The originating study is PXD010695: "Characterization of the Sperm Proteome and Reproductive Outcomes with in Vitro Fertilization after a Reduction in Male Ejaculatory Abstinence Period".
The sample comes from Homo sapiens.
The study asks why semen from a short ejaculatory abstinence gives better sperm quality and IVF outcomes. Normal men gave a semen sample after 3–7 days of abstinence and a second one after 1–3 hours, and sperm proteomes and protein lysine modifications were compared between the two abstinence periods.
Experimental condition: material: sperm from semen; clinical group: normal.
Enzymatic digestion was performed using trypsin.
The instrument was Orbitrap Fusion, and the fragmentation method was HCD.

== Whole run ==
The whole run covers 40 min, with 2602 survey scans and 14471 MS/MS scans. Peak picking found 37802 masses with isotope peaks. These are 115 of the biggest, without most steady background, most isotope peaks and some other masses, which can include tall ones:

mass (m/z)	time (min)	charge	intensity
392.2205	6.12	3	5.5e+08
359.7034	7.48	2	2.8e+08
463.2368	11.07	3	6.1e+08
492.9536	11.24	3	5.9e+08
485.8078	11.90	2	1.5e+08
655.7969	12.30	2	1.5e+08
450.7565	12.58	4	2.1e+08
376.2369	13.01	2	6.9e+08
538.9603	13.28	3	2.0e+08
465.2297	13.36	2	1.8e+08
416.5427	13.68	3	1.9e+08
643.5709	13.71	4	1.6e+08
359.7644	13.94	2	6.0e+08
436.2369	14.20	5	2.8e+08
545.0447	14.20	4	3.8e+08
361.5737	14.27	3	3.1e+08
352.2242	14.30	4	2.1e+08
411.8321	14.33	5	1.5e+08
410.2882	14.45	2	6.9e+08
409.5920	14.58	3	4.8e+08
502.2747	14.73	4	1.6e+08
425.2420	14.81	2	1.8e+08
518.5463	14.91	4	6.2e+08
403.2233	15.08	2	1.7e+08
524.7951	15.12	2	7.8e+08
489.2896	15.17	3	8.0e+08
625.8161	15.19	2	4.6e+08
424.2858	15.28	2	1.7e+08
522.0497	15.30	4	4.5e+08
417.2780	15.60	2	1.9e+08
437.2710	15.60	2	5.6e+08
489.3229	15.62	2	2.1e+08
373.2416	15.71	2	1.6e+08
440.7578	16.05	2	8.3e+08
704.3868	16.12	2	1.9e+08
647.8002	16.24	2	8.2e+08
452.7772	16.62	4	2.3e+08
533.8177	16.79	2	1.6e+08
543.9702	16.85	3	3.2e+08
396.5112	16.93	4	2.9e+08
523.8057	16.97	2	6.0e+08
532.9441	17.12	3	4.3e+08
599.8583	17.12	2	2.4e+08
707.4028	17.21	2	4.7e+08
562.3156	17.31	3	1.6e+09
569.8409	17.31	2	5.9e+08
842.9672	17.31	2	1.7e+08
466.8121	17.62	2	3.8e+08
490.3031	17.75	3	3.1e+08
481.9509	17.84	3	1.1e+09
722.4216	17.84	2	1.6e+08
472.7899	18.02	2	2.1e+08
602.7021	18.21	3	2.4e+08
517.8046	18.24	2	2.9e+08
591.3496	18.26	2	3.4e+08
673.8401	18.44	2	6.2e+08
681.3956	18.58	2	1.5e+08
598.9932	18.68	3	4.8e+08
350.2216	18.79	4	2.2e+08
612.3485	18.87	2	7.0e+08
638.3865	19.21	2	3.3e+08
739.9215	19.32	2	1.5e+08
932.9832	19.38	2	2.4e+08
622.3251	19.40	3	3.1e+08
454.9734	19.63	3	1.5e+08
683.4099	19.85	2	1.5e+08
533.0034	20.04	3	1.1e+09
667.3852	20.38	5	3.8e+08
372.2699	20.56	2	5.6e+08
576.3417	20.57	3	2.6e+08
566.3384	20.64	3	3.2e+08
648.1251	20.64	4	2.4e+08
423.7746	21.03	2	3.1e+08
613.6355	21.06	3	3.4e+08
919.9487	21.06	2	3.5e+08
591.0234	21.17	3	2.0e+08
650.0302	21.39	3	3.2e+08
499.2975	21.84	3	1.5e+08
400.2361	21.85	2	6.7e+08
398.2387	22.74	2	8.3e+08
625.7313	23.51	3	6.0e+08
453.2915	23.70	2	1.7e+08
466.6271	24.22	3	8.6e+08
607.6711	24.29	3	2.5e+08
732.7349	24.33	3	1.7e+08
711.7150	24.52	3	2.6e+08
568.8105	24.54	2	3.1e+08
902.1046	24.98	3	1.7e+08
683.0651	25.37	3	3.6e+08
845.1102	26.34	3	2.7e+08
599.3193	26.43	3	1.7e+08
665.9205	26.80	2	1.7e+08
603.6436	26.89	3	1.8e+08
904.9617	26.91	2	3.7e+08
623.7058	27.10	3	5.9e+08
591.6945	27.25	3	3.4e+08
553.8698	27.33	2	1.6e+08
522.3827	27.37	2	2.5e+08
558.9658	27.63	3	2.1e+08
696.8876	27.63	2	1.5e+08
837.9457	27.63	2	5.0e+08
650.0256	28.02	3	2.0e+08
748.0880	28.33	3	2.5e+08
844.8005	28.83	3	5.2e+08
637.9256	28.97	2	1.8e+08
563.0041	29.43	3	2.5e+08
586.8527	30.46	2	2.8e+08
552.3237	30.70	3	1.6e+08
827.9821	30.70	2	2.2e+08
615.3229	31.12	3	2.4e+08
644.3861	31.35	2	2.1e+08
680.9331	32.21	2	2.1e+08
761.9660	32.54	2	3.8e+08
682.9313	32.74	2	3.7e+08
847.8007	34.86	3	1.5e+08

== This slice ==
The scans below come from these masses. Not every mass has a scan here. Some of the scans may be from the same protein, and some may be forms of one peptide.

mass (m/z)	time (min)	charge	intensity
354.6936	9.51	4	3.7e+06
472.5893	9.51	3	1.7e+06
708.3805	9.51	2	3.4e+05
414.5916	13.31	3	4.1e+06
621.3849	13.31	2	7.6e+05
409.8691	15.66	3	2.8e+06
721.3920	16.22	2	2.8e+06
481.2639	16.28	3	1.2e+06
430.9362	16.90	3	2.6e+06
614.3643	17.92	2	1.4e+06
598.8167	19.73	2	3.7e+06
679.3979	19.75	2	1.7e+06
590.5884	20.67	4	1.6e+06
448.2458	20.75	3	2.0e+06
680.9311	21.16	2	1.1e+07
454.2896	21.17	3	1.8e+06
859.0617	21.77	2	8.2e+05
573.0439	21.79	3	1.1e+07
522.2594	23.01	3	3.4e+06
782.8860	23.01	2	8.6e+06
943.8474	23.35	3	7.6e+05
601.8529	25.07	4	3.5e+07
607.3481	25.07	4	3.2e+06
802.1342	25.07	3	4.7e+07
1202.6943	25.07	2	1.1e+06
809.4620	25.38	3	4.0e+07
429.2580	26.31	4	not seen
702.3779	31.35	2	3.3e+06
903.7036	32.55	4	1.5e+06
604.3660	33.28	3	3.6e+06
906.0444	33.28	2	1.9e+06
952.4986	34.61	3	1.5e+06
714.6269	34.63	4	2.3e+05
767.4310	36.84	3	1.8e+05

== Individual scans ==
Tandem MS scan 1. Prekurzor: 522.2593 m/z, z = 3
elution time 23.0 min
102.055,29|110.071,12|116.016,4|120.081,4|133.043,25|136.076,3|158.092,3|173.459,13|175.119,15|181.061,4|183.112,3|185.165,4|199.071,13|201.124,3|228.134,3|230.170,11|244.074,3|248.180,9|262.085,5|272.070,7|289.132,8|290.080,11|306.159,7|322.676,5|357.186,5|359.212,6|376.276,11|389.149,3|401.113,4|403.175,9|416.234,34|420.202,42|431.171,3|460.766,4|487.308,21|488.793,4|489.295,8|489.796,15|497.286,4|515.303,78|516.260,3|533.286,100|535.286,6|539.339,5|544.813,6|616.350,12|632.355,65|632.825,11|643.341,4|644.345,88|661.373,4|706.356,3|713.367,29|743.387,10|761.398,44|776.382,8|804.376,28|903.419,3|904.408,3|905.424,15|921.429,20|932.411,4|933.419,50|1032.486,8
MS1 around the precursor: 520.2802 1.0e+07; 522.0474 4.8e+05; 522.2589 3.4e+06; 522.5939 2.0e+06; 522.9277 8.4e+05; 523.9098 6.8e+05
First choice: (tmt)-EGVEC(cam)EVINMR
Confidence in the match: confident, 99%
Ions assigned: 533.286 = y4; 644.345 = b4; 515.303 = b3; 632.355 = y5; 933.419 = b6; 761.398 = y6; 420.202 = y3; 416.234 = b2; 102.055 = immonium E; 804.376 = b5; 133.043 = immonium C(cam); 487.308 = a3; 921.429 = y7; 175.119 = y1; 905.424 = a6; 616.350 = a4; 230.170 = whole tag; 290.080 = internal EC(cam); 743.387 = y6-H2O; 403.175 = y3-NH3; 1032.486 = b7; 776.382 = a5; 289.132 = y2-NH3; 306.159 = y2; 272.070 = internal EC(cam)-H2O; 359.212 = b1; 262.085 = internal EC(cam)-CO; 389.149 = internal VEC(cam); 516.260 = p-H2O(3+); 904.408 = y7-NH3; 158.092 = y1-NH3; 228.134 = internal IN; 903.419 = y7-H2O

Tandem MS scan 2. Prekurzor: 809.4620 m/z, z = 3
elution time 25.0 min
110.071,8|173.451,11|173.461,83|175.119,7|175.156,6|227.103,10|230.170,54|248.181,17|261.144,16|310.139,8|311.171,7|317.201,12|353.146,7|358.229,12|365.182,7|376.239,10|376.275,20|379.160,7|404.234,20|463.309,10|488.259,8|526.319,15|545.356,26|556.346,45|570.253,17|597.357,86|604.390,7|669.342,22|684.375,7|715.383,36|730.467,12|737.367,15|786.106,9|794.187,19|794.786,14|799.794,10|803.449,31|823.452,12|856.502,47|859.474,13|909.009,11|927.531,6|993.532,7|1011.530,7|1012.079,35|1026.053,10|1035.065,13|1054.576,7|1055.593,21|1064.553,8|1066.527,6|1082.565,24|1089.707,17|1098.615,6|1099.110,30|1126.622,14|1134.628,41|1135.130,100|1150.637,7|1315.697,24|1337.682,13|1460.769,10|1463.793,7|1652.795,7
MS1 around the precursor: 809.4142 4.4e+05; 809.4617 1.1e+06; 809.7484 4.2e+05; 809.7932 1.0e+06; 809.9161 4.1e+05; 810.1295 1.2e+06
First choice: (tmt)-SSPVDLVTATDQK(tmt)VEK(tmt) with a sodium ion in place of a proton (+21.982 Da); the site is not settled
Confidence in the match: tentative, 40%
Ions assigned: 230.170 = whole tag; 856.502 = y11(2+); 715.383 = b5; 1012.079 = y14(2+); 803.449 = p-H2O(3+); 545.356 = y5(2+); 1055.593 = y15(2+); 376.275 = y1; 404.234 = b2; 1089.707 = y5; 1337.682 = b11; 317.201 = b1; 1026.053 = b15(2+); 376.239 = a2; 604.390 = y3; 927.531 = b7

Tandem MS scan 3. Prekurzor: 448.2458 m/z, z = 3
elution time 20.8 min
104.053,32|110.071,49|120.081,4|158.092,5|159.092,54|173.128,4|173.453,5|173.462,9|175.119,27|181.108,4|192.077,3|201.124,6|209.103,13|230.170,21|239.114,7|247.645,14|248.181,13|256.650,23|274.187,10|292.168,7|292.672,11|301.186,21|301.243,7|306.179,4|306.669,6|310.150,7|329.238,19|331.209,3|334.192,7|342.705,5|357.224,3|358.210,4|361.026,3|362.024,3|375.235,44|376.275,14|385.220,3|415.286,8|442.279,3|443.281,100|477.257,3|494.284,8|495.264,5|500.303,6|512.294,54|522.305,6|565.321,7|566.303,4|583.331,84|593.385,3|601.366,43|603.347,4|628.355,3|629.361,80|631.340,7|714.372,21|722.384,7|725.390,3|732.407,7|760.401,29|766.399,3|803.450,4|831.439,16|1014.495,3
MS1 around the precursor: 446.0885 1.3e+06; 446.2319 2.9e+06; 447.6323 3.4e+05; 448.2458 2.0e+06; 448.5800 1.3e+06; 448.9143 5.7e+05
First choice: (tmt)-VNWMAHTVR
Confidence in the match: confident, 99%
Ions assigned: 443.281 = b2; 583.331 = y5; 629.361 = b3; 512.294 = y4; 159.092 = immonium W; 110.071 = immonium H; 375.235 = y3; 601.366 = a3; 104.053 = immonium M; 760.401 = b4; 175.119 = y1; 256.650 = y4(2+); 230.170 = whole tag; 714.372 = y6; 329.238 = b1; 831.439 = b5; 247.645 = y4-H2O(2+); 209.103 = internal AH; 274.187 = y2; 494.284 = y4-H2O; 415.286 = a2; 301.243 = a1; 565.321 = y5-H2O; 292.168 = y5(2+); 732.407 = a4; 310.150 = internal AHT; 239.114 = internal HT; 201.124 = internal TV; 495.264 = y4-NH3; 158.092 = y1-NH3; 173.128 = internal TV-CO; 566.303 = y5-NH3; 358.210 = y3-NH3; 181.108 = internal AH-CO; 1014.495 = y8; 357.224 = y3-H2O

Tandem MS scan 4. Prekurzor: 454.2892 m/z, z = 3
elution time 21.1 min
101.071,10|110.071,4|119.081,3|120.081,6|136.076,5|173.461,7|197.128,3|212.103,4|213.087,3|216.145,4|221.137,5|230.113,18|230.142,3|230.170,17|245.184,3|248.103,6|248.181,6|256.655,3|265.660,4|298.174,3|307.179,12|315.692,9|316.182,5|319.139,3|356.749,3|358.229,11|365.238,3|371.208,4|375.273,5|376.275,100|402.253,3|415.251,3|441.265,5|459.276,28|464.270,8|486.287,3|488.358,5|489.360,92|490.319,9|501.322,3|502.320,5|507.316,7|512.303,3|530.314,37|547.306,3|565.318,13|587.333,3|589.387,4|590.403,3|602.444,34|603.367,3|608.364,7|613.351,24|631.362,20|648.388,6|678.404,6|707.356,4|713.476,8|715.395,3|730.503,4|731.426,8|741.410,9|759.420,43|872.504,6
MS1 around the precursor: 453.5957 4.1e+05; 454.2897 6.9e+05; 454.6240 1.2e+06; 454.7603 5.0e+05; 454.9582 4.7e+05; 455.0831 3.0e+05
First choice: (tmt)-QTATQLLK(tmt)
Confidence in the match: confident, 99%
Ions assigned: 376.275 = y1; 489.360 = y2; 759.420 = b5; 530.314 = b3; 602.444 = y3; 459.276 = b2; 613.351 = b4-H2O; 631.362 = b4; 230.113 = internal TQ; 230.170 = whole tag; 358.229 = b1; 101.071 = immonium Q; 741.410 = b5-H2O; 713.476 = y4-NH3; 731.426 = a5; 872.504 = b6; 502.320 = y7(2+); 441.265 = b2-H2O; 212.103 = internal TQ-H2O; 730.503 = y4; 512.303 = b3-H2O; 245.184 = y2(2+); 603.367 = a4

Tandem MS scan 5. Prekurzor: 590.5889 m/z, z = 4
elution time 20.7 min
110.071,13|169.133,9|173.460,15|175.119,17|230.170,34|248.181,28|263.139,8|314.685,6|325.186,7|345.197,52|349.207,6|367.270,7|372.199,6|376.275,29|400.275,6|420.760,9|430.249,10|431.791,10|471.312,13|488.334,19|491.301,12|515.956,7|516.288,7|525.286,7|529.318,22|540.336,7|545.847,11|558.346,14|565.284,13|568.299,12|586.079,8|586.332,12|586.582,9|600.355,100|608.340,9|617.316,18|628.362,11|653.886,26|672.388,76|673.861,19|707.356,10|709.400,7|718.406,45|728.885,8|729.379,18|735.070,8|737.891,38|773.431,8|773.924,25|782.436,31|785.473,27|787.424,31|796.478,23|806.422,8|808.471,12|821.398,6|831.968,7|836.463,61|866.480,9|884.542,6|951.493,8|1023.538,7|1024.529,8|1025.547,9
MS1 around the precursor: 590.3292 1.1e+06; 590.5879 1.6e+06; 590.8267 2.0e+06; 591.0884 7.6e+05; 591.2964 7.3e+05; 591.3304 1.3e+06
First choice: (tmt)-EAVAPVQEESDLEK(tmt)K(tmt)
Confidence in the match: confident, 99%
Ions assigned: 600.355 = b4; 718.406 = y8(2+); 230.170 = whole tag; 782.436 = y9(2+); 376.275 = y1; 653.886 = y7(2+); 773.924 = y9-NH3(2+); 796.478 = b6; 529.318 = b3; 488.334 = y4(2+); 586.332 = p-NH3(4+); 545.847 = y5(2+); 431.791 = y3(2+); 430.249 = b2; 586.582 = p-NH3(4+)+i; 773.431 = y9-H2O(2+); 325.186 = internal PVQ; 831.968 = y10(2+); 709.400 = y8-H2O(2+); 367.270 = y2(2+)
Likely also present: (tmt)-VAASNIVQMK(tmt)DDHDK(tmt) (4+), giving 400.275 = b2; 471.312 = b3; 491.301 = y2; 558.346 = b4; 628.362 = y3; 672.388 = b5; 785.473 = b6; 884.542 = b7

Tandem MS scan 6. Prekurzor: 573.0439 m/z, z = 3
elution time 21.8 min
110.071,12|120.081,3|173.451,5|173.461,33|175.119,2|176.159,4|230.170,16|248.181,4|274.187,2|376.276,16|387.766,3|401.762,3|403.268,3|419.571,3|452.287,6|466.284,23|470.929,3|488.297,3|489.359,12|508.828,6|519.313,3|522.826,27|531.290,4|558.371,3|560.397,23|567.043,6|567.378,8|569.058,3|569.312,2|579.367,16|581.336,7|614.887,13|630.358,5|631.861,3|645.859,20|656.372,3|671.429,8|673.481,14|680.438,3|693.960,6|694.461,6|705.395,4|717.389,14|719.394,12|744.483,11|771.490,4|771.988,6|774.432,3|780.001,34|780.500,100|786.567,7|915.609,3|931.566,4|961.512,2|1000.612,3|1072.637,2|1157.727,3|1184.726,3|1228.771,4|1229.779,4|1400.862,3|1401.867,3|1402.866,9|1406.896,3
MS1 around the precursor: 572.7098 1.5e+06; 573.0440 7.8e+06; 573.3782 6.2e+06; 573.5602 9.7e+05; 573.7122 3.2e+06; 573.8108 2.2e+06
First choice: (tmt)-TNK(tmt)EIIAIK(tmt)
Confidence in the match: confident, 99%
Ions assigned: 522.826 = b5(2+); 466.284 = b4(2+); 560.397 = y3; 579.367 = b6(2+); 376.276 = y1; 230.170 = whole tag; 673.481 = y4; 614.887 = b7(2+); 489.359 = y2; 567.378 = p-H2O(3+)+i; 671.429 = b8(2+); 786.567 = y5; 567.043 = p-H2O(3+); 694.461 = y8(2+)+i; 693.960 = y8(2+); 1229.779 = b7+i; 931.566 = b4; 1228.771 = b7; 915.609 = y6; 401.762 = b3(2+); 1157.727 = b6

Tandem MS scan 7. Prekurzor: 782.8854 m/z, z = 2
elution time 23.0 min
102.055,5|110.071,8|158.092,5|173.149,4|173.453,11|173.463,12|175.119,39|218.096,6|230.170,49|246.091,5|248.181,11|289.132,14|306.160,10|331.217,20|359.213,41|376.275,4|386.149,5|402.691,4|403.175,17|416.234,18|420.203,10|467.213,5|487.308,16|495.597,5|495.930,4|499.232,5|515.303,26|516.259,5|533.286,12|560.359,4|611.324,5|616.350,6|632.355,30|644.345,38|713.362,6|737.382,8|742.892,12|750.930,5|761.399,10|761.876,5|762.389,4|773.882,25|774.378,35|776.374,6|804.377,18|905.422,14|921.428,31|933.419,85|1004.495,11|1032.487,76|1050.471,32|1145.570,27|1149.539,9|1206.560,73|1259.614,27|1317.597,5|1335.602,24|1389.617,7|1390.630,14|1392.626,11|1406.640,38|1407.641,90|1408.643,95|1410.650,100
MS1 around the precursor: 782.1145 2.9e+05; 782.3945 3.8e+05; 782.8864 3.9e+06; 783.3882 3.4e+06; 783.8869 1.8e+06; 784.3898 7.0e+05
The same neutral mass as scan 1, in a different charge state and at about the same time. Shared peaks include that scan's b7, y1, y2, y3, y4, y5, y6 and y7.
First choice: (tmt)-EGVEC(cam)EVINMR
Confidence in the match: confident, 99%
Ions assigned: 933.419 = b6; 1032.487 = b7; 1206.560 = y10; 230.170 = whole tag; 359.213 = b1; 175.119 = y1; 644.345 = b4; 774.378 = p-NH3(2+); 1050.471 = y8; 921.428 = y7; 632.355 = y5; 1145.570 = b8; 1259.614 = b9; 515.303 = b3; 773.882 = p-H2O(2+); 331.217 = a1; 416.234 = b2; 804.377 = b5; 403.175 = y3-NH3; 487.308 = a3; 905.422 = a6; 289.132 = y2-NH3; 533.286 = y4; 1004.495 = a7; 306.160 = y2; 761.399 = y6; 420.203 = y3; 1149.539 = y9; 218.096 = internal NM-CO; 616.350 = a4; 102.055 = immonium E; 158.092 = y1-NH3; 246.091 = internal NM; 516.259 = y4-NH3

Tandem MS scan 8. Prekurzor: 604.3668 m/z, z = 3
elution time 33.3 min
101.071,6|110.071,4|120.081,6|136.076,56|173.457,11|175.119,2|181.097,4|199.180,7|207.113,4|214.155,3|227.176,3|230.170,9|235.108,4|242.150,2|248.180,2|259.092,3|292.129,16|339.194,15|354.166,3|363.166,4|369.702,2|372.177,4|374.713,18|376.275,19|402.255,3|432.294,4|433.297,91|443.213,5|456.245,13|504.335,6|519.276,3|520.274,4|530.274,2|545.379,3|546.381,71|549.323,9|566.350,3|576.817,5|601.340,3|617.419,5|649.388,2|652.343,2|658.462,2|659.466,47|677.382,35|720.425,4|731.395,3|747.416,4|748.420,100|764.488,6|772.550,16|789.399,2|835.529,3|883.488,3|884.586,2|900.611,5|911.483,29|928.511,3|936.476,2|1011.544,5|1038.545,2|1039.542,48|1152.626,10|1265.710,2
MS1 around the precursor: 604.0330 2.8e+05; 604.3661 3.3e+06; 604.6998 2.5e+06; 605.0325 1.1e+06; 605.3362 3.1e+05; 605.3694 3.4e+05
First choice: (tmt)-ATFQAYQILIGK(tmt)
Confidence in the match: confident, 99%
Ions assigned: 748.420 = b5; 433.297 = y2; 546.381 = y3; 136.076 = immonium Y; 1039.542 = b7; 659.466 = y4; 677.382 = b4; 911.483 = b6; 376.275 = y1; 292.129 = internal YQ; 772.550 = y5; 1152.626 = b8; 549.323 = b3; 230.170 = whole tag; 199.180 = internal IL-CO; 101.071 = immonium Q; 120.081 = immonium F; 1011.544 = a7; 900.611 = y6; 720.425 = a5; 235.108 = internal AY; 207.113 = internal AY-CO; 363.166 = internal QAY; 214.155 = internal QI-CO; 402.255 = b2; 227.176 = internal IL; 731.395 = b5-NH3; 883.488 = a6; 1265.710 = b9; 242.150 = internal QI; 649.388 = a4

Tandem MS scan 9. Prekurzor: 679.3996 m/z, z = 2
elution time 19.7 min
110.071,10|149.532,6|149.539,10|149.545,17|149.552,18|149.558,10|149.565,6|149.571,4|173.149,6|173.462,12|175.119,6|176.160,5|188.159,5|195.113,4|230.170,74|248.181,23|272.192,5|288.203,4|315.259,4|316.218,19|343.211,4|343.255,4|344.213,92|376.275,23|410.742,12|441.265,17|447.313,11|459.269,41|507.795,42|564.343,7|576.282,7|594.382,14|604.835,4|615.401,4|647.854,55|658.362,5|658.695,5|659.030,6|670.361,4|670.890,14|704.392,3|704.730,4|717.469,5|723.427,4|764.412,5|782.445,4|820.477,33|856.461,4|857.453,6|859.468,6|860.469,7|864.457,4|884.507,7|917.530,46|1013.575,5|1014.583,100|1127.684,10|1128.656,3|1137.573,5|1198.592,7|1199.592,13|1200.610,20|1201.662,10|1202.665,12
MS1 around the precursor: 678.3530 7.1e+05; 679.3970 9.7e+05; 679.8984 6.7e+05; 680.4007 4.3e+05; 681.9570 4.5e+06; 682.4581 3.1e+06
First choice: (tmt)-NPPPEFAK(tmt)
Confidence in the match: confident, 99%
Ions assigned: 1014.583 = y7; 344.213 = b1; 230.170 = whole tag; 917.530 = y6; 507.795 = y7(2+); 459.269 = y6(2+); 820.477 = y5; 376.275 = y1; 316.218 = a1; 441.265 = b2; 670.890 = p-NH3(2+); 594.382 = y3; 410.742 = y5(2+); 447.313 = y2; 764.412 = b5; 195.113 = internal PP; 723.427 = y4

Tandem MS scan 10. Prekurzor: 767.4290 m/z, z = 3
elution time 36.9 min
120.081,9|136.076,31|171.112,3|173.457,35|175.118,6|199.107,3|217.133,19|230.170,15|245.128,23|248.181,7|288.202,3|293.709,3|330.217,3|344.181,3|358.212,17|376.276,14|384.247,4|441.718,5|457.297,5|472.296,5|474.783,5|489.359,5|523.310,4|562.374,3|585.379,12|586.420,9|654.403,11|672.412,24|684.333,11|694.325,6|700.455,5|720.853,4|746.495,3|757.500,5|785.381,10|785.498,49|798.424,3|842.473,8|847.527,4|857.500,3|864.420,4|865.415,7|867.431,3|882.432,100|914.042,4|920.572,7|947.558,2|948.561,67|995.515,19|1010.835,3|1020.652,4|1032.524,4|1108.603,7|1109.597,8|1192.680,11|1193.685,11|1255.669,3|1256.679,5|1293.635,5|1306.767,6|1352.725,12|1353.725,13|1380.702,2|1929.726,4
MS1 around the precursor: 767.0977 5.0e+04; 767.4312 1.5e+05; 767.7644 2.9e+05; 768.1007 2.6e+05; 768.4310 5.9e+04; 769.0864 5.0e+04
First choice: (tmt)-ELISLYPFLLPTSSSFTR
Confidence in the match: confident, 99%
Ions assigned: 882.432 = y8; 948.561 = b6; 785.498 = b5; 136.076 = immonium Y; 672.412 = b4; 245.128 = internal PF; 217.133 = internal PF-CO; 995.515 = y9; 358.212 = internal PFL; 230.170 = whole tag; 1353.725 = y12+i; 1352.725 = y12; 585.379 = b3; 1193.685 = b8+i; 654.403 = b4-H2O; 684.333 = y6; 1192.680 = b8; 785.381 = y7; 120.081 = immonium F; 1108.603 = y10; 865.415 = y8-NH3; 920.572 = a6; 175.118 = y1; 441.718 = y8(2+); 1256.679 = y11+i; 757.500 = a5; 472.296 = b2; 864.420 = y8-H2O; 1255.669 = y11; 199.107 = internal PT; 171.112 = internal PT-CO

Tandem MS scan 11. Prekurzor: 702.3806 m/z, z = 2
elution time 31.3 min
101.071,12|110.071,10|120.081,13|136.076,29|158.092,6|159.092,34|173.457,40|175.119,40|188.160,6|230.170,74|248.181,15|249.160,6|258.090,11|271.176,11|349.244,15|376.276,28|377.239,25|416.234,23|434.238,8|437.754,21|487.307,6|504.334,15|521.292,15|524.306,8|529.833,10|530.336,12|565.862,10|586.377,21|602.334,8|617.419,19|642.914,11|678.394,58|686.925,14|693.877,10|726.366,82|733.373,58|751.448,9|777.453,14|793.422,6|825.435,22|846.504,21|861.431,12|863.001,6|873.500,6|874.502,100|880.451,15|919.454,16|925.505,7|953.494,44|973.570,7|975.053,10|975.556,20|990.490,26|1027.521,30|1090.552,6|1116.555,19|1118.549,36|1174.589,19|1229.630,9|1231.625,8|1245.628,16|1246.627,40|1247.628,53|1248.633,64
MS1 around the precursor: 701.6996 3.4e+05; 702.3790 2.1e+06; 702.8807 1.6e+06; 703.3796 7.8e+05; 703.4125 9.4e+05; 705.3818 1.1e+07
First choice: (tmt)-FFSDVQYLR
Confidence in the match: confident, 99%
Ions assigned: 726.366 = b4; 230.170 = whole tag; 678.394 = y5; 953.494 = b6; 175.119 = y1; 1027.521 = y8; 136.076 = immonium Y; 377.239 = b1; 825.435 = b5; 1116.555 = b7; 880.451 = y7; 349.244 = a1; 120.081 = immonium F; 101.071 = immonium Q; 271.176 = y2-NH3; 1229.630 = b8; 434.238 = y3-NH3; 524.306 = b2; 158.092 = y1-NH3; 793.422 = y6

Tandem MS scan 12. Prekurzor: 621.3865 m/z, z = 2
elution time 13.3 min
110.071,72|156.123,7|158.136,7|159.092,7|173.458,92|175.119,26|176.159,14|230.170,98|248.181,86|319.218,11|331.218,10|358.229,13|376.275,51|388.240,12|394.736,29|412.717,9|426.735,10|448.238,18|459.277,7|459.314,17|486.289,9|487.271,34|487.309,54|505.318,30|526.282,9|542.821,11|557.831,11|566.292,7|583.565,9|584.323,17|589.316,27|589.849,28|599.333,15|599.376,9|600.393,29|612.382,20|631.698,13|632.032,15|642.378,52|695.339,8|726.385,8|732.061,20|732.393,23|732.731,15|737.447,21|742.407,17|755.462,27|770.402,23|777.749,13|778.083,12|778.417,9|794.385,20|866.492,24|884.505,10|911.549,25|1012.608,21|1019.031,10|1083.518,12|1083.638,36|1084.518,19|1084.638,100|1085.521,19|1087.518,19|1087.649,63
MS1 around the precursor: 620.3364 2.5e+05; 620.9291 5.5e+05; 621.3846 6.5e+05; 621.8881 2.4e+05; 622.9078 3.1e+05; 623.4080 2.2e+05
First choice: (tmt)-TGVIHEK(tmt)
Confidence in the match: confident, 99%
Ions assigned: 230.170 = whole tag; 110.071 = immonium H; 487.309 = b3; 642.378 = y3; 376.275 = y1; 505.318 = y2; 600.393 = b4; 755.462 = y4; 911.549 = y6; 866.492 = b6; 737.447 = b5; 612.382 = p-H2O(2+); 459.314 = a3; 388.240 = b2; 331.218 = b1

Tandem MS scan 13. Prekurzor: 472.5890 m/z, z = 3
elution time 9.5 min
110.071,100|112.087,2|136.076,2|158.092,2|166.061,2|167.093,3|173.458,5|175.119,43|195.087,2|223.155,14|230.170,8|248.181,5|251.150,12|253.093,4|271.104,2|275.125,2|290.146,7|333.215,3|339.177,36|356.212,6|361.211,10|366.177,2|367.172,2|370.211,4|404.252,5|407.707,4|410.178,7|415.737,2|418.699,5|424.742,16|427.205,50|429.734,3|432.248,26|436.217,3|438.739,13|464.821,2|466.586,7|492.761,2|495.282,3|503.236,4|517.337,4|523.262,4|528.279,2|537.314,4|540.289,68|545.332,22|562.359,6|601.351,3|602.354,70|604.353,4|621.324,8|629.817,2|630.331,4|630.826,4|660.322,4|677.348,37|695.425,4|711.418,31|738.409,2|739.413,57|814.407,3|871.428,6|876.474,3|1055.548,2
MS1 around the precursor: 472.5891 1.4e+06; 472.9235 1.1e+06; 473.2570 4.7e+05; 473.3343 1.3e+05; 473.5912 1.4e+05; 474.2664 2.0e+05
First choice: (tmt)-MAIGHHIHDR
Confidence in the match: confident, 99%
Ions assigned: 110.071 = immonium H; 602.354 = b4; 540.289 = y4; 739.413 = b5; 427.205 = y3; 175.119 = y1; 677.348 = y5; 339.177 = y5(2+); 711.418 = a5; 432.248 = b2; 545.332 = b3; 223.155 = internal HI-CO; 438.739 = b6(2+); 251.150 = internal HI; 361.211 = b1; 621.324 = b9(2+); 230.170 = whole tag; 410.178 = y3-NH3; 466.586 = p-H2O(3+); 290.146 = y2; 871.428 = y7; 404.252 = a2; 370.211 = b5(2+); 523.262 = y4-NH3; 253.093 = internal HD; 517.337 = a3; 407.707 = y6(2+); 660.322 = y5-NH3; 503.236 = internal HIHD; 495.282 = b7(2+); 876.474 = b6; 429.734 = b6-H2O(2+); 333.215 = a1; 167.093 = internal GH-CO; 814.407 = y6; 436.217 = y7(2+); 528.279 = y9(2+); 112.087 = immonium R-NH3; 275.125 = internal HH; 492.761 = y8(2+); 366.177 = internal IHD; 158.092 = y1-NH3; 1055.548 = y9; 195.087 = internal GH

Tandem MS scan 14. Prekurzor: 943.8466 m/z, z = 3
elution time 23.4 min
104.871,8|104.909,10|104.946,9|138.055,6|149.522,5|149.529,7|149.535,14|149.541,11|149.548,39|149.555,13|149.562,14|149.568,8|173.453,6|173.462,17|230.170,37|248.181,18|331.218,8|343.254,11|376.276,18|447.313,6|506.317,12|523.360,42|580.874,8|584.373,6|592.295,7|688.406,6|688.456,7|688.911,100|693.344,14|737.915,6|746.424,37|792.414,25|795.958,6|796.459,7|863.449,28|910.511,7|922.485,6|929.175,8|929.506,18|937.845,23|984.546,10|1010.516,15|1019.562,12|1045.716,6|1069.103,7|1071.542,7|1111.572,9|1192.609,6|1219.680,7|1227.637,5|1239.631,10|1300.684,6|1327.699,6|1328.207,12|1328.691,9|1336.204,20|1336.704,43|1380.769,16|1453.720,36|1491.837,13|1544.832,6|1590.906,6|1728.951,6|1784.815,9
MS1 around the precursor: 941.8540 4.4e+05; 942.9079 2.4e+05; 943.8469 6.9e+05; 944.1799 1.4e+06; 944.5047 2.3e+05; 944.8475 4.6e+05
First choice: (tmt)-TC(cam)TTVAFTQVN(deam)SEDK(tmt)GALAK(tmt)
Confidence in the match: confident, 99%
Ions assigned: 688.911 = y9(2+); 523.360 = y6(2+); 746.424 = y10(2+); 230.170 = whole tag; 1453.720 = b11; 863.449 = b6; 792.414 = b5; 937.845 = p-H2O(3+); 376.276 = y1; 1010.516 = b7; 693.344 = b4; 1491.837 = y10; 1019.562 = y15(2+); 1239.631 = b9; 1111.572 = b8; 1784.815 = b14; 331.218 = b1; 580.874 = y7(2+); 910.511 = y13(2+); 688.456 = y5; 796.459 = y11(2+)+i; 592.295 = b3; 1069.103 = y16(2+); 1071.542 = b15(2+); 447.313 = y2; 1045.716 = y6; 737.915 = y10-NH3(2+); 1590.906 = y11; 795.958 = y11(2+); 1227.637 = b19(2+)

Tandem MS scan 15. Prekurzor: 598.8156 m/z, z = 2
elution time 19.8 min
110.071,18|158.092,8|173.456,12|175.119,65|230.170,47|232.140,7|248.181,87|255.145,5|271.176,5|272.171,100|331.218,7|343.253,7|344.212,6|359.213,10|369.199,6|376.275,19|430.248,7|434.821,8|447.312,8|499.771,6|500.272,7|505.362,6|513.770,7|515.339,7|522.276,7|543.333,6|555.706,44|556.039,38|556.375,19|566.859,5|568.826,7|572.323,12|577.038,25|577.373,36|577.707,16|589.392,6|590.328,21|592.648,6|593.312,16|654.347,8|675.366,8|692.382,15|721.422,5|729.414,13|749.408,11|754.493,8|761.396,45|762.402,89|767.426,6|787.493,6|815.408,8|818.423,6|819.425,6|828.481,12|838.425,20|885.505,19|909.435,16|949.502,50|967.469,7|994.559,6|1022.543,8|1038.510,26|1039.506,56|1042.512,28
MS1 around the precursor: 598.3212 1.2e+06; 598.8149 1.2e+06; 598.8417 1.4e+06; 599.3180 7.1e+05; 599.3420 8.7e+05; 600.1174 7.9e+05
First choice: (tmt)-EYAVGC(cam)LR
Confidence in the match: confident, 99%
Ions assigned: 175.119 = y1; 230.170 = whole tag; 838.425 = y7; 909.435 = b6; 593.312 = b3; 692.382 = b4; 749.408 = b5; 359.213 = b1; 675.366 = y6; 158.092 = y1-NH3; 331.218 = a1; 522.276 = b2; 271.176 = y2-NH3

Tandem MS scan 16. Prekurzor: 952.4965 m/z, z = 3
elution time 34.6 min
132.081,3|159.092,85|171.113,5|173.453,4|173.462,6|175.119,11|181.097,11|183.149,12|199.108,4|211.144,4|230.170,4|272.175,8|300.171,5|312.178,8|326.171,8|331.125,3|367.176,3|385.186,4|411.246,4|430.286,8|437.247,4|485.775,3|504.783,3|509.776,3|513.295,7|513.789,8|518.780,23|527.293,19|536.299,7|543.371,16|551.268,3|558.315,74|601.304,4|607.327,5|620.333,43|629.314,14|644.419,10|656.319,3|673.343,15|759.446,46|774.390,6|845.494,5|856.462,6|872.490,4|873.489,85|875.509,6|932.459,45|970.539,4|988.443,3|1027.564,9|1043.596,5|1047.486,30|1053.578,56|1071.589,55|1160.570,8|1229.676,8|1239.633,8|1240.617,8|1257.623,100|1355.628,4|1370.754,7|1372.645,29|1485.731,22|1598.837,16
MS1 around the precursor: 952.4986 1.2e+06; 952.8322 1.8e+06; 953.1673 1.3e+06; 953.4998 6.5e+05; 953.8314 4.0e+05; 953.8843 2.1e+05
First choice: (tmt)-SILTDNPTWIIDPIDGTTN(deam)FVHR
Confidence in the match: confident, 99%
Ions assigned: 1257.623 = y11; 159.092 = immonium W; 873.489 = b6; 558.315 = y4; 1053.578 = b8-H2O; 1071.589 = b8; 759.446 = b5; 932.459 = y8; 1047.486 = y9; 1372.645 = y12; 1485.731 = y13; 543.371 = b3; 673.343 = y5; 629.314 = y11(2+); 183.149 = internal PI-CO; 175.119 = y1; 181.097 = internal PT-H2O; 644.419 = b4; 430.286 = b2; 326.171 = internal IDP; 1160.570 = y10; 312.178 = y2; 272.175 = internal WI-CO; 1370.754 = b10; 774.390 = y6; 856.462 = b6-NH3; 845.494 = a6; 171.113 = internal PT-CO; 300.171 = internal WI; 1043.596 = a8; 199.108 = internal PT; 970.539 = b7; 411.246 = y3; 1355.628 = y12-NH3; 211.144 = internal PI; 385.186 = internal PTW; 230.170 = whole tag; 656.319 = y5-NH3; 367.176 = internal PTW-H2O; 331.125 = internal TDN

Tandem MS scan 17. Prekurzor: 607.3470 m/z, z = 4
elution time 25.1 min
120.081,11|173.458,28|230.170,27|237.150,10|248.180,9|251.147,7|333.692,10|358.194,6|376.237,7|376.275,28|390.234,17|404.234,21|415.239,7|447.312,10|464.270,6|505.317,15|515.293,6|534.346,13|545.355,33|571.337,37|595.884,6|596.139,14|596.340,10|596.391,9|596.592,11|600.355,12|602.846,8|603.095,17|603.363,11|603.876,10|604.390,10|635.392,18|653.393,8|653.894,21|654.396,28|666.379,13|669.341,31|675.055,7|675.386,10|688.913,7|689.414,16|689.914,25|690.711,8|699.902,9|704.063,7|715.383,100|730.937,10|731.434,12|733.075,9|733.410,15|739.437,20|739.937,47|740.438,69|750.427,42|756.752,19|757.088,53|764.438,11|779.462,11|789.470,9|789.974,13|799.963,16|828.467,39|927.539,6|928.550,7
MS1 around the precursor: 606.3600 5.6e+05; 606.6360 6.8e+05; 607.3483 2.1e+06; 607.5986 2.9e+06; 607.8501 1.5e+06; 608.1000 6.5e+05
First choice: (tmt)-SSPVDLVTATDQK(tmt)VEK(tmt) with a sodium ion in place of a proton (+21.982 Da) (unlocalised)
Confidence in the match: fairly confident, 90%
Ions assigned: 715.383 = b5; 750.427 = y9(2+); 828.467 = b6; 571.337 = y11(3+); 545.355 = y5(2+); 376.275 = y1; 230.170 = whole tag; 404.234 = b2; 603.095 = p-NH3(4+); 799.963 = y10(2+); 505.317 = y2; 600.355 = b4; 604.390 = y3; 675.386 = y14(3+)+i; 699.902 = y8(2+); 602.846 = p-H2O(4+); 376.237 = a2; 704.063 = y15(3+); 928.550 = b7+i; 675.055 = y14(3+); 927.539 = b7

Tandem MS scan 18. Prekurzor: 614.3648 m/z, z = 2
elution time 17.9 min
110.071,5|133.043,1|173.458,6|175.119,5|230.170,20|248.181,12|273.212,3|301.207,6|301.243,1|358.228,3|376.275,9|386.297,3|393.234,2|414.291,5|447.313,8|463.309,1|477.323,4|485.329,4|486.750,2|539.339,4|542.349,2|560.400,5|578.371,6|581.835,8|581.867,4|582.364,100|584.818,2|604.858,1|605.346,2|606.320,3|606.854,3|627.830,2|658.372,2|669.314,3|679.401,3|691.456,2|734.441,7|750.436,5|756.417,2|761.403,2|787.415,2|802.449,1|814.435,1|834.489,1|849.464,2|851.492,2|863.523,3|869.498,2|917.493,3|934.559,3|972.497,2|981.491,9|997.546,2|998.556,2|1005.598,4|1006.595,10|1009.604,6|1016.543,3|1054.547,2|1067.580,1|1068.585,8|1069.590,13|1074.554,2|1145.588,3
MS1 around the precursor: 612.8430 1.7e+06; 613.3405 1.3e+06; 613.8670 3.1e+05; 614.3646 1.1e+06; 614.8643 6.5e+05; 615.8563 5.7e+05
First choice: (tmt)-AIAGM(ox)YK(tmt)
Confidence in the match: leaning, 80%
Alternative assignments: (tmt)-ALAM(ox)GYK(tmt) [doubtful, 10%]
Ions assigned under the best match: 582.364 = p-CH4SO(2+); 230.170 = whole tag; 376.275 = y1; 301.207 = b1; 750.436 = y5-CH4SO; 414.291 = b2; 485.329 = b3; 539.339 = y2; 273.212 = a1; 863.523 = y6-CH4SO; 679.401 = y4-CH4SO; 386.297 = a2; 542.349 = b4; 814.435 = y5

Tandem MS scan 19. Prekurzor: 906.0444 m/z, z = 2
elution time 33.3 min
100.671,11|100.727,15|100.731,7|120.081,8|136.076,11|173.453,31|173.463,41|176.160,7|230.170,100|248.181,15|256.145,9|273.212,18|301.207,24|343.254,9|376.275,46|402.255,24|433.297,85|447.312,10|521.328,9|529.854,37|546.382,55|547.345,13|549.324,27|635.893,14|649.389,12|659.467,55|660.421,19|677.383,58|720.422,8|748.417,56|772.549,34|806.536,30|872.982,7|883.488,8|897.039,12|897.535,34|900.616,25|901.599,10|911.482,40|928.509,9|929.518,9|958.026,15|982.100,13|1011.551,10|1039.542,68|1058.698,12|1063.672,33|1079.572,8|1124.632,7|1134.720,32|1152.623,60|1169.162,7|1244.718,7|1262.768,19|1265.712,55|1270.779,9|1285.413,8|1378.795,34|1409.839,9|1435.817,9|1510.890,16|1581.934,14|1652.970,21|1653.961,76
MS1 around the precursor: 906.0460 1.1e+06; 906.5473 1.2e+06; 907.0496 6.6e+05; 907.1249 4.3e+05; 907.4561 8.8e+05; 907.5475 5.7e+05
Same neutral mass as scan 8, at another charge and at about the same time. The peaks in common include that scan's b8, b9, y1, y2, y3, y4, y5 and y6.
First choice: (tmt)-ATFQAYQILIGK(tmt)
Confidence in the match: confident, 99%
Ions assigned: 230.170 = whole tag; 433.297 = y2; 1039.542 = b7; 1152.623 = b8; 677.383 = b4; 748.417 = b5; 546.382 = y3; 1265.712 = b9; 659.467 = y4; 376.275 = y1; 911.482 = b6; 897.535 = p-NH3(2+); 1378.795 = b10; 772.549 = y5; 1063.672 = y7; 1134.720 = y8; 549.324 = b3; 900.616 = y6; 301.207 = b1; 402.255 = b2; 1262.768 = y9; 273.212 = a1; 1510.890 = y11; 649.389 = a4; 897.039 = p-H2O(2+); 136.076 = immonium Y; 1011.551 = a7; 1409.839 = y10; 1435.817 = b11; 521.328 = a3; 720.422 = a5; 120.081 = immonium F; 883.488 = a6; 1124.632 = a8

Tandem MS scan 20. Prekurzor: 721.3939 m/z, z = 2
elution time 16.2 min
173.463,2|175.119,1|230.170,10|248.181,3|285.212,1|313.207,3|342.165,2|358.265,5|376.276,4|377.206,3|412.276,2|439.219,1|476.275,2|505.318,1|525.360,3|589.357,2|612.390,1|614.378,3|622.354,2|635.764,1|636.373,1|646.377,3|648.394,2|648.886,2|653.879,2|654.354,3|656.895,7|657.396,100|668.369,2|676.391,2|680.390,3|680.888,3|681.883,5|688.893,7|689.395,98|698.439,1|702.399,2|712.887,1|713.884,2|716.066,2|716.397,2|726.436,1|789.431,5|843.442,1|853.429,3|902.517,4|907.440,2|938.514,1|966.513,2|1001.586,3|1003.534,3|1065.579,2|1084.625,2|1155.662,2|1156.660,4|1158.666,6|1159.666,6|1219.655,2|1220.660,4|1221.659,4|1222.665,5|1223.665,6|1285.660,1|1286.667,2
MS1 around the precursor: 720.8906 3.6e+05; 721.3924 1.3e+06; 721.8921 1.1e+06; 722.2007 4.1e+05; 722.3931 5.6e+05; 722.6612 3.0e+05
First choice: (tmt)-M(ox)VLSNM(ox)EK(tmt)
Confidence in the match: fairly confident, 90%
Ions assigned: 689.395 = p-CH4SO(2+); 230.170 = whole tag; 358.265 = y1-H2O; 789.431 = y5-CH4SO; 376.276 = y1; 902.517 = y6-CH4SO; 1001.586 = y7-CH4SO; 377.206 = b1; 525.360 = b3-CH4SO; 853.429 = y5; 966.513 = y6; 412.276 = b2-CH4SO; 476.275 = b2; 702.399 = y4-CH4SO; 589.357 = b3; 1065.579 = y7; 676.391 = b4; 648.394 = a4; 612.390 = b4-CH4SO; 505.318 = y2; 726.436 = b5-CH4SO; 712.887 = p-NH3(2+)

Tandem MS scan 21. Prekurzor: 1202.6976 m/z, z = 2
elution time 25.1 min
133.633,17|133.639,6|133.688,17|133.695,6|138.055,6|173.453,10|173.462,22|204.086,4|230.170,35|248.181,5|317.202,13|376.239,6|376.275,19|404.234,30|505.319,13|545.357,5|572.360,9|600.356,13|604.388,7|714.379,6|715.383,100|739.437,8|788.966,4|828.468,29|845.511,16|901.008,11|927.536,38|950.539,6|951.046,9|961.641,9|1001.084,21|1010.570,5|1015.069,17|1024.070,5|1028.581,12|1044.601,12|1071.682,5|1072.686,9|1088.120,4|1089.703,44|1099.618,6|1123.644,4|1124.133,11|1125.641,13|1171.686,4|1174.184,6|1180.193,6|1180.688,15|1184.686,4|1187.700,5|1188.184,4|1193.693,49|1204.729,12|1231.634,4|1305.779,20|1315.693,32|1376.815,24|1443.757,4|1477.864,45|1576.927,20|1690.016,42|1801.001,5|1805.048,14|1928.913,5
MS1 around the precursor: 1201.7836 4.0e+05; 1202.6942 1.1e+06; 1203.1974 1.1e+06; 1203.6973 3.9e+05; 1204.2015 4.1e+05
Compared with scan 17, the neutral mass is about 21.98 Da lighter. The peaks in common include scan 17's b2, b4, b5, b6, b7, y1, y2 and y3. Moved by the same mass, divided by the ion's charge: scan 17's y9(2+) to 739.437, y10(2+) to 788.966.
First choice: (tmt)-SSPVDLVTATDQK(tmt)VEK(tmt)
Confidence in the match: confident, 99%
Ions assigned: 715.383 = b5; 1193.693 = p-H2O(2+); 1477.864 = y9; 1089.703 = y5; 1690.016 = y11; 927.536 = b7; 230.170 = whole tag; 1315.693 = b11; 404.234 = b2; 828.468 = b6; 1376.815 = y8; 1001.084 = y14(2+); 1576.927 = y10; 1305.779 = y7; 376.275 = y1; 1015.069 = b15(2+); 845.511 = y11(2+); 1805.048 = y12; 505.319 = y2; 600.356 = b4; 317.202 = b1; 1044.601 = y15(2+); 1028.581 = b8; 1204.729 = y6; 901.008 = b13(2+); 1072.686 = y5-NH3; 961.641 = y4; 572.360 = a4; 951.046 = b14(2+)+i; 739.437 = y9(2+); 604.388 = y3; 1099.618 = b9; 376.239 = a2; 950.539 = b14(2+); 1187.700 = y6-NH3; 1801.001 = b13; 1010.570 = b8-H2O; 788.966 = y10(2+); 1443.757 = b12

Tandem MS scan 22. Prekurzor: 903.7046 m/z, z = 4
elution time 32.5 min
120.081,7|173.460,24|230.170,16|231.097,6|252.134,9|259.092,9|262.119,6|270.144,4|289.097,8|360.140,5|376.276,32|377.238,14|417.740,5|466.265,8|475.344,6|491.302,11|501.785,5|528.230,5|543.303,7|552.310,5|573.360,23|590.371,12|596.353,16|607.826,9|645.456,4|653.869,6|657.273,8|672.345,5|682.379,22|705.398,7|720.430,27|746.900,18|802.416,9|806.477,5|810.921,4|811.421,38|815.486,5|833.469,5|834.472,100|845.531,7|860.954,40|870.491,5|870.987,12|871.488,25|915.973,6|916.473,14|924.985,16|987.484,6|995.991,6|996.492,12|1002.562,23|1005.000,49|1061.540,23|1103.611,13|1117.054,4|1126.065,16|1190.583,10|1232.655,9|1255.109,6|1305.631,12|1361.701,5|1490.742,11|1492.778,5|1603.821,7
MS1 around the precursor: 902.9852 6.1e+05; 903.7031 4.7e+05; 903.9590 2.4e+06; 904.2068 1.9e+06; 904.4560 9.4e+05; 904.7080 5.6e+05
First choice: (tmt)-FPVFNPATEEELC(cam)QVEEGDK(tmt)EDVDK(tmt)
Confidence in the match: confident, 99%
Ions assigned: 834.472 = b5; 1005.000 = y13(2+); 860.954 = y11(2+); 811.421 = y10(2+); 376.276 = y1; 720.430 = b4; 1061.540 = y14(2+); 1002.562 = b7; 573.360 = b3; 682.379 = y8(2+); 746.900 = y9(2+); 924.985 = y12(2+); 230.170 = whole tag; 596.353 = y6(2+); 1126.065 = y15(2+); 377.238 = b1; 916.473 = y12-NH3(2+); 1103.611 = b8; 590.371 = y3; 1305.631 = y18(2+); 996.492 = y13-NH3(2+); 1490.742 = b11; 491.302 = y2; 1190.583 = y16(2+); 802.416 = y10-H2O(2+); 252.134 = internal PAT-H2O; 1232.655 = b9; 259.092 = internal EE; 289.097 = internal C(cam)Q; 657.273 = internal PATEEE; 705.398 = y4; 1603.821 = b12; 120.081 = immonium F; 1255.109 = y17(2+); 915.973 = y12-H2O(2+); 262.119 = internal FN; 995.991 = y13-H2O(2+); 231.097 = internal TE; 653.869 = y7(2+); 360.140 = internal TEE; 528.230 = internal PATEE; 1361.701 = b10; 806.477 = a5; 1117.054 = y15-H2O(2+); 270.144 = internal PAT

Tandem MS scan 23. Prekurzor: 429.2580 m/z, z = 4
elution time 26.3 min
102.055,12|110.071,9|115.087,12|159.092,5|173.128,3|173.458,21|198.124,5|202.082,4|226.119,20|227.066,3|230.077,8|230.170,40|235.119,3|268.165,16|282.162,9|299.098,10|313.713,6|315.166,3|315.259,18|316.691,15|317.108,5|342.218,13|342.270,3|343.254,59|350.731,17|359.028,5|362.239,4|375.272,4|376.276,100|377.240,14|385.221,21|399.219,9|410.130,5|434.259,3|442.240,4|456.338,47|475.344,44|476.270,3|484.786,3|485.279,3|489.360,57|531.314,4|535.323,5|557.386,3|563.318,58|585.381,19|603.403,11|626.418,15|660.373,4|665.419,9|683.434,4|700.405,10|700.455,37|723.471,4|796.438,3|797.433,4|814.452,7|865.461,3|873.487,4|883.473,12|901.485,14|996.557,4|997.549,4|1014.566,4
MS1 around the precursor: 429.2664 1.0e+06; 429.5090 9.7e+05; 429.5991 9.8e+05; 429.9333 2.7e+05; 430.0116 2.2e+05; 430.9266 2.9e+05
First choice: (tmt)-ILEDNSIPQVK(tmt)
Confidence in the match: confident, 99%
Ions assigned: 376.276 = y1; 343.254 = b1; 456.338 = b2; 475.344 = y2; 230.170 = whole tag; 700.455 = y4; 226.119 = internal PQ; 585.381 = b3; 315.259 = a1; 350.731 = y4(2+); 901.485 = b6; 342.218 = y4-NH3(2+); 102.055 = immonium E; 883.473 = b6-H2O; 603.403 = y3; 299.098 = internal DNS-H2O; 700.405 = b4; 230.077 = internal DN; 814.452 = b5; 198.124 = internal PQ-CO; 317.108 = internal DNS; 683.434 = y4-NH3; 1014.566 = b7; 996.557 = b7-H2O; 873.487 = a6; 202.082 = internal NS; 315.166 = internal NSI; 557.386 = a3; 796.438 = b5-H2O

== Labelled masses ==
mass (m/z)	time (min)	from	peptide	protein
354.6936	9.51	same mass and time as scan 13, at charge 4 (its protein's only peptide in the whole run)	(tmt)-MAIGHHIHDR	MLF1 (rests on one peptide)
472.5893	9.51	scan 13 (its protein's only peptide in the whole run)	(tmt)-MAIGHHIHDR	MLF1 (rests on one peptide)
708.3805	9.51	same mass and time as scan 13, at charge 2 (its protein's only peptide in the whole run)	(tmt)-MAIGHHIHDR	MLF1 (rests on one peptide)
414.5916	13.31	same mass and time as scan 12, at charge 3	(tmt)-TGVIHEK(tmt)	PRRC1
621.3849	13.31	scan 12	(tmt)-TGVIHEK(tmt)	PRRC1
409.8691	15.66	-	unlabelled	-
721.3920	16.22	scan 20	(tmt)-M(ox)VLSNM(ox)EK(tmt)	IMPA1
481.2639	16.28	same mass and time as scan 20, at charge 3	(tmt)-M(ox)VLSNM(ox)EK(tmt)	IMPA1
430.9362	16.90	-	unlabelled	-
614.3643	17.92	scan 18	(tmt)-AIAGM(ox)YK(tmt) (uncertain)	PRRC1, if the peptide is right
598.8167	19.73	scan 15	(tmt)-EYAVGC(cam)LR	PIK3CB
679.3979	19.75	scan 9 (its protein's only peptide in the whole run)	(tmt)-NPPPEFAK(tmt)	KPNA6 (rests on one peptide)
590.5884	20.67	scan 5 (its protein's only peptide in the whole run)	(tmt)-EAVAPVQEESDLEK(tmt)K(tmt)	DYNC1I2 (rests on one peptide)
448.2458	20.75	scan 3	(tmt)-VNWMAHTVR	PIK3CB
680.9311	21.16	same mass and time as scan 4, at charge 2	(tmt)-QTATQLLK(tmt)	RPL7A
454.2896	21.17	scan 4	(tmt)-QTATQLLK(tmt)	RPL7A
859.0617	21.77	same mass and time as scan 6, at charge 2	(tmt)-TNK(tmt)EIIAIK(tmt)	ANXA13
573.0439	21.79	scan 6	(tmt)-TNK(tmt)EIIAIK(tmt)	ANXA13
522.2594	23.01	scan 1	(tmt)-EGVEC(cam)EVINMR	PDHB
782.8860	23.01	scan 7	(tmt)-EGVEC(cam)EVINMR	PDHB
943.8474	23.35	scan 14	(tmt)-TC(cam)TTVAFTQVN(deam)SEDK(tmt)GALAK(tmt)	RPL7A
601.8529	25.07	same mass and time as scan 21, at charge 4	(tmt)-SSPVDLVTATDQK(tmt)VEK(tmt)	IMPA1
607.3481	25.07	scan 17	(tmt)-SSPVDLVTATDQK(tmt)VEK(tmt) plus a sodium ion in place of a proton (+21.982 Da), site not determined	IMPA1
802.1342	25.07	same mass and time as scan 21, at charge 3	(tmt)-SSPVDLVTATDQK(tmt)VEK(tmt)	IMPA1
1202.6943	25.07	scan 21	(tmt)-SSPVDLVTATDQK(tmt)VEK(tmt)	IMPA1
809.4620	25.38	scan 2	(tmt)-SSPVDLVTATDQK(tmt)VEK(tmt) + a sodium ion in place of a proton (+21.982 Da) (site open) (only a guess)	IMPA1, if the peptide is right
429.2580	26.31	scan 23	(tmt)-ILEDNSIPQVK(tmt)	PDHB
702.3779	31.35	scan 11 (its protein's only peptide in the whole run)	(tmt)-FFSDVQYLR	MARCHF10 (rests on one peptide)
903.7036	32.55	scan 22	(tmt)-FPVFNPATEEELC(cam)QVEEGDK(tmt)EDVDK(tmt)	ALDH1A1
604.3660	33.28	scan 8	(tmt)-ATFQAYQILIGK(tmt)	ANXA13
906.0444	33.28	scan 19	(tmt)-ATFQAYQILIGK(tmt)	ANXA13
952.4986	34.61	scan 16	(tmt)-SILTDNPTWIIDPIDGTTN(deam)FVHR	IMPA1
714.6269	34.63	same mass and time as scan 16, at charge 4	(tmt)-SILTDNPTWIIDPIDGTTN(deam)FVHR	IMPA1
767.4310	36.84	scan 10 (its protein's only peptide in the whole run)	(tmt)-ELISLYPFLLPTSSSFTR	TGFBRAP1 (rests on one peptide)

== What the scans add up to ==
- Scans 1, 7 and 23: 2 peptides of Pyruvate dehydrogenase E1 component subunit beta, mitochondrial (PDHB, P11177). These scans cover residues 259-269 and 337-347 of its 359 residues.
- Scans 3 and 15: 2 peptides of Phosphatidylinositol 4,5-bisphosphate 3-kinase catalytic subunit beta isoform (PIK3CB, P42338). These scans cover residues 621-628 and 1057-1065 of its 1070 residues.
- Scans 4 and 14: 2 peptides of Large ribosomal subunit protein eL8 (RPL7A, P62424). These scans cover residues 90-97 and 198-217 of its 266 residues.
- Scans 6, 8 and 19: 2 peptides of Annexin A13 (ANXA13, P27216). These scans cover residues 117-125 and 207-218 of its 316 residues.
- Scans 16, 17, 20 and 21: 3 peptides of Inositol monophosphatase 1 (IMPA1, P29218). These scans cover residues 37-52, 79-101 and 174-181 of its 277 residues. Scan 2 may belong here too.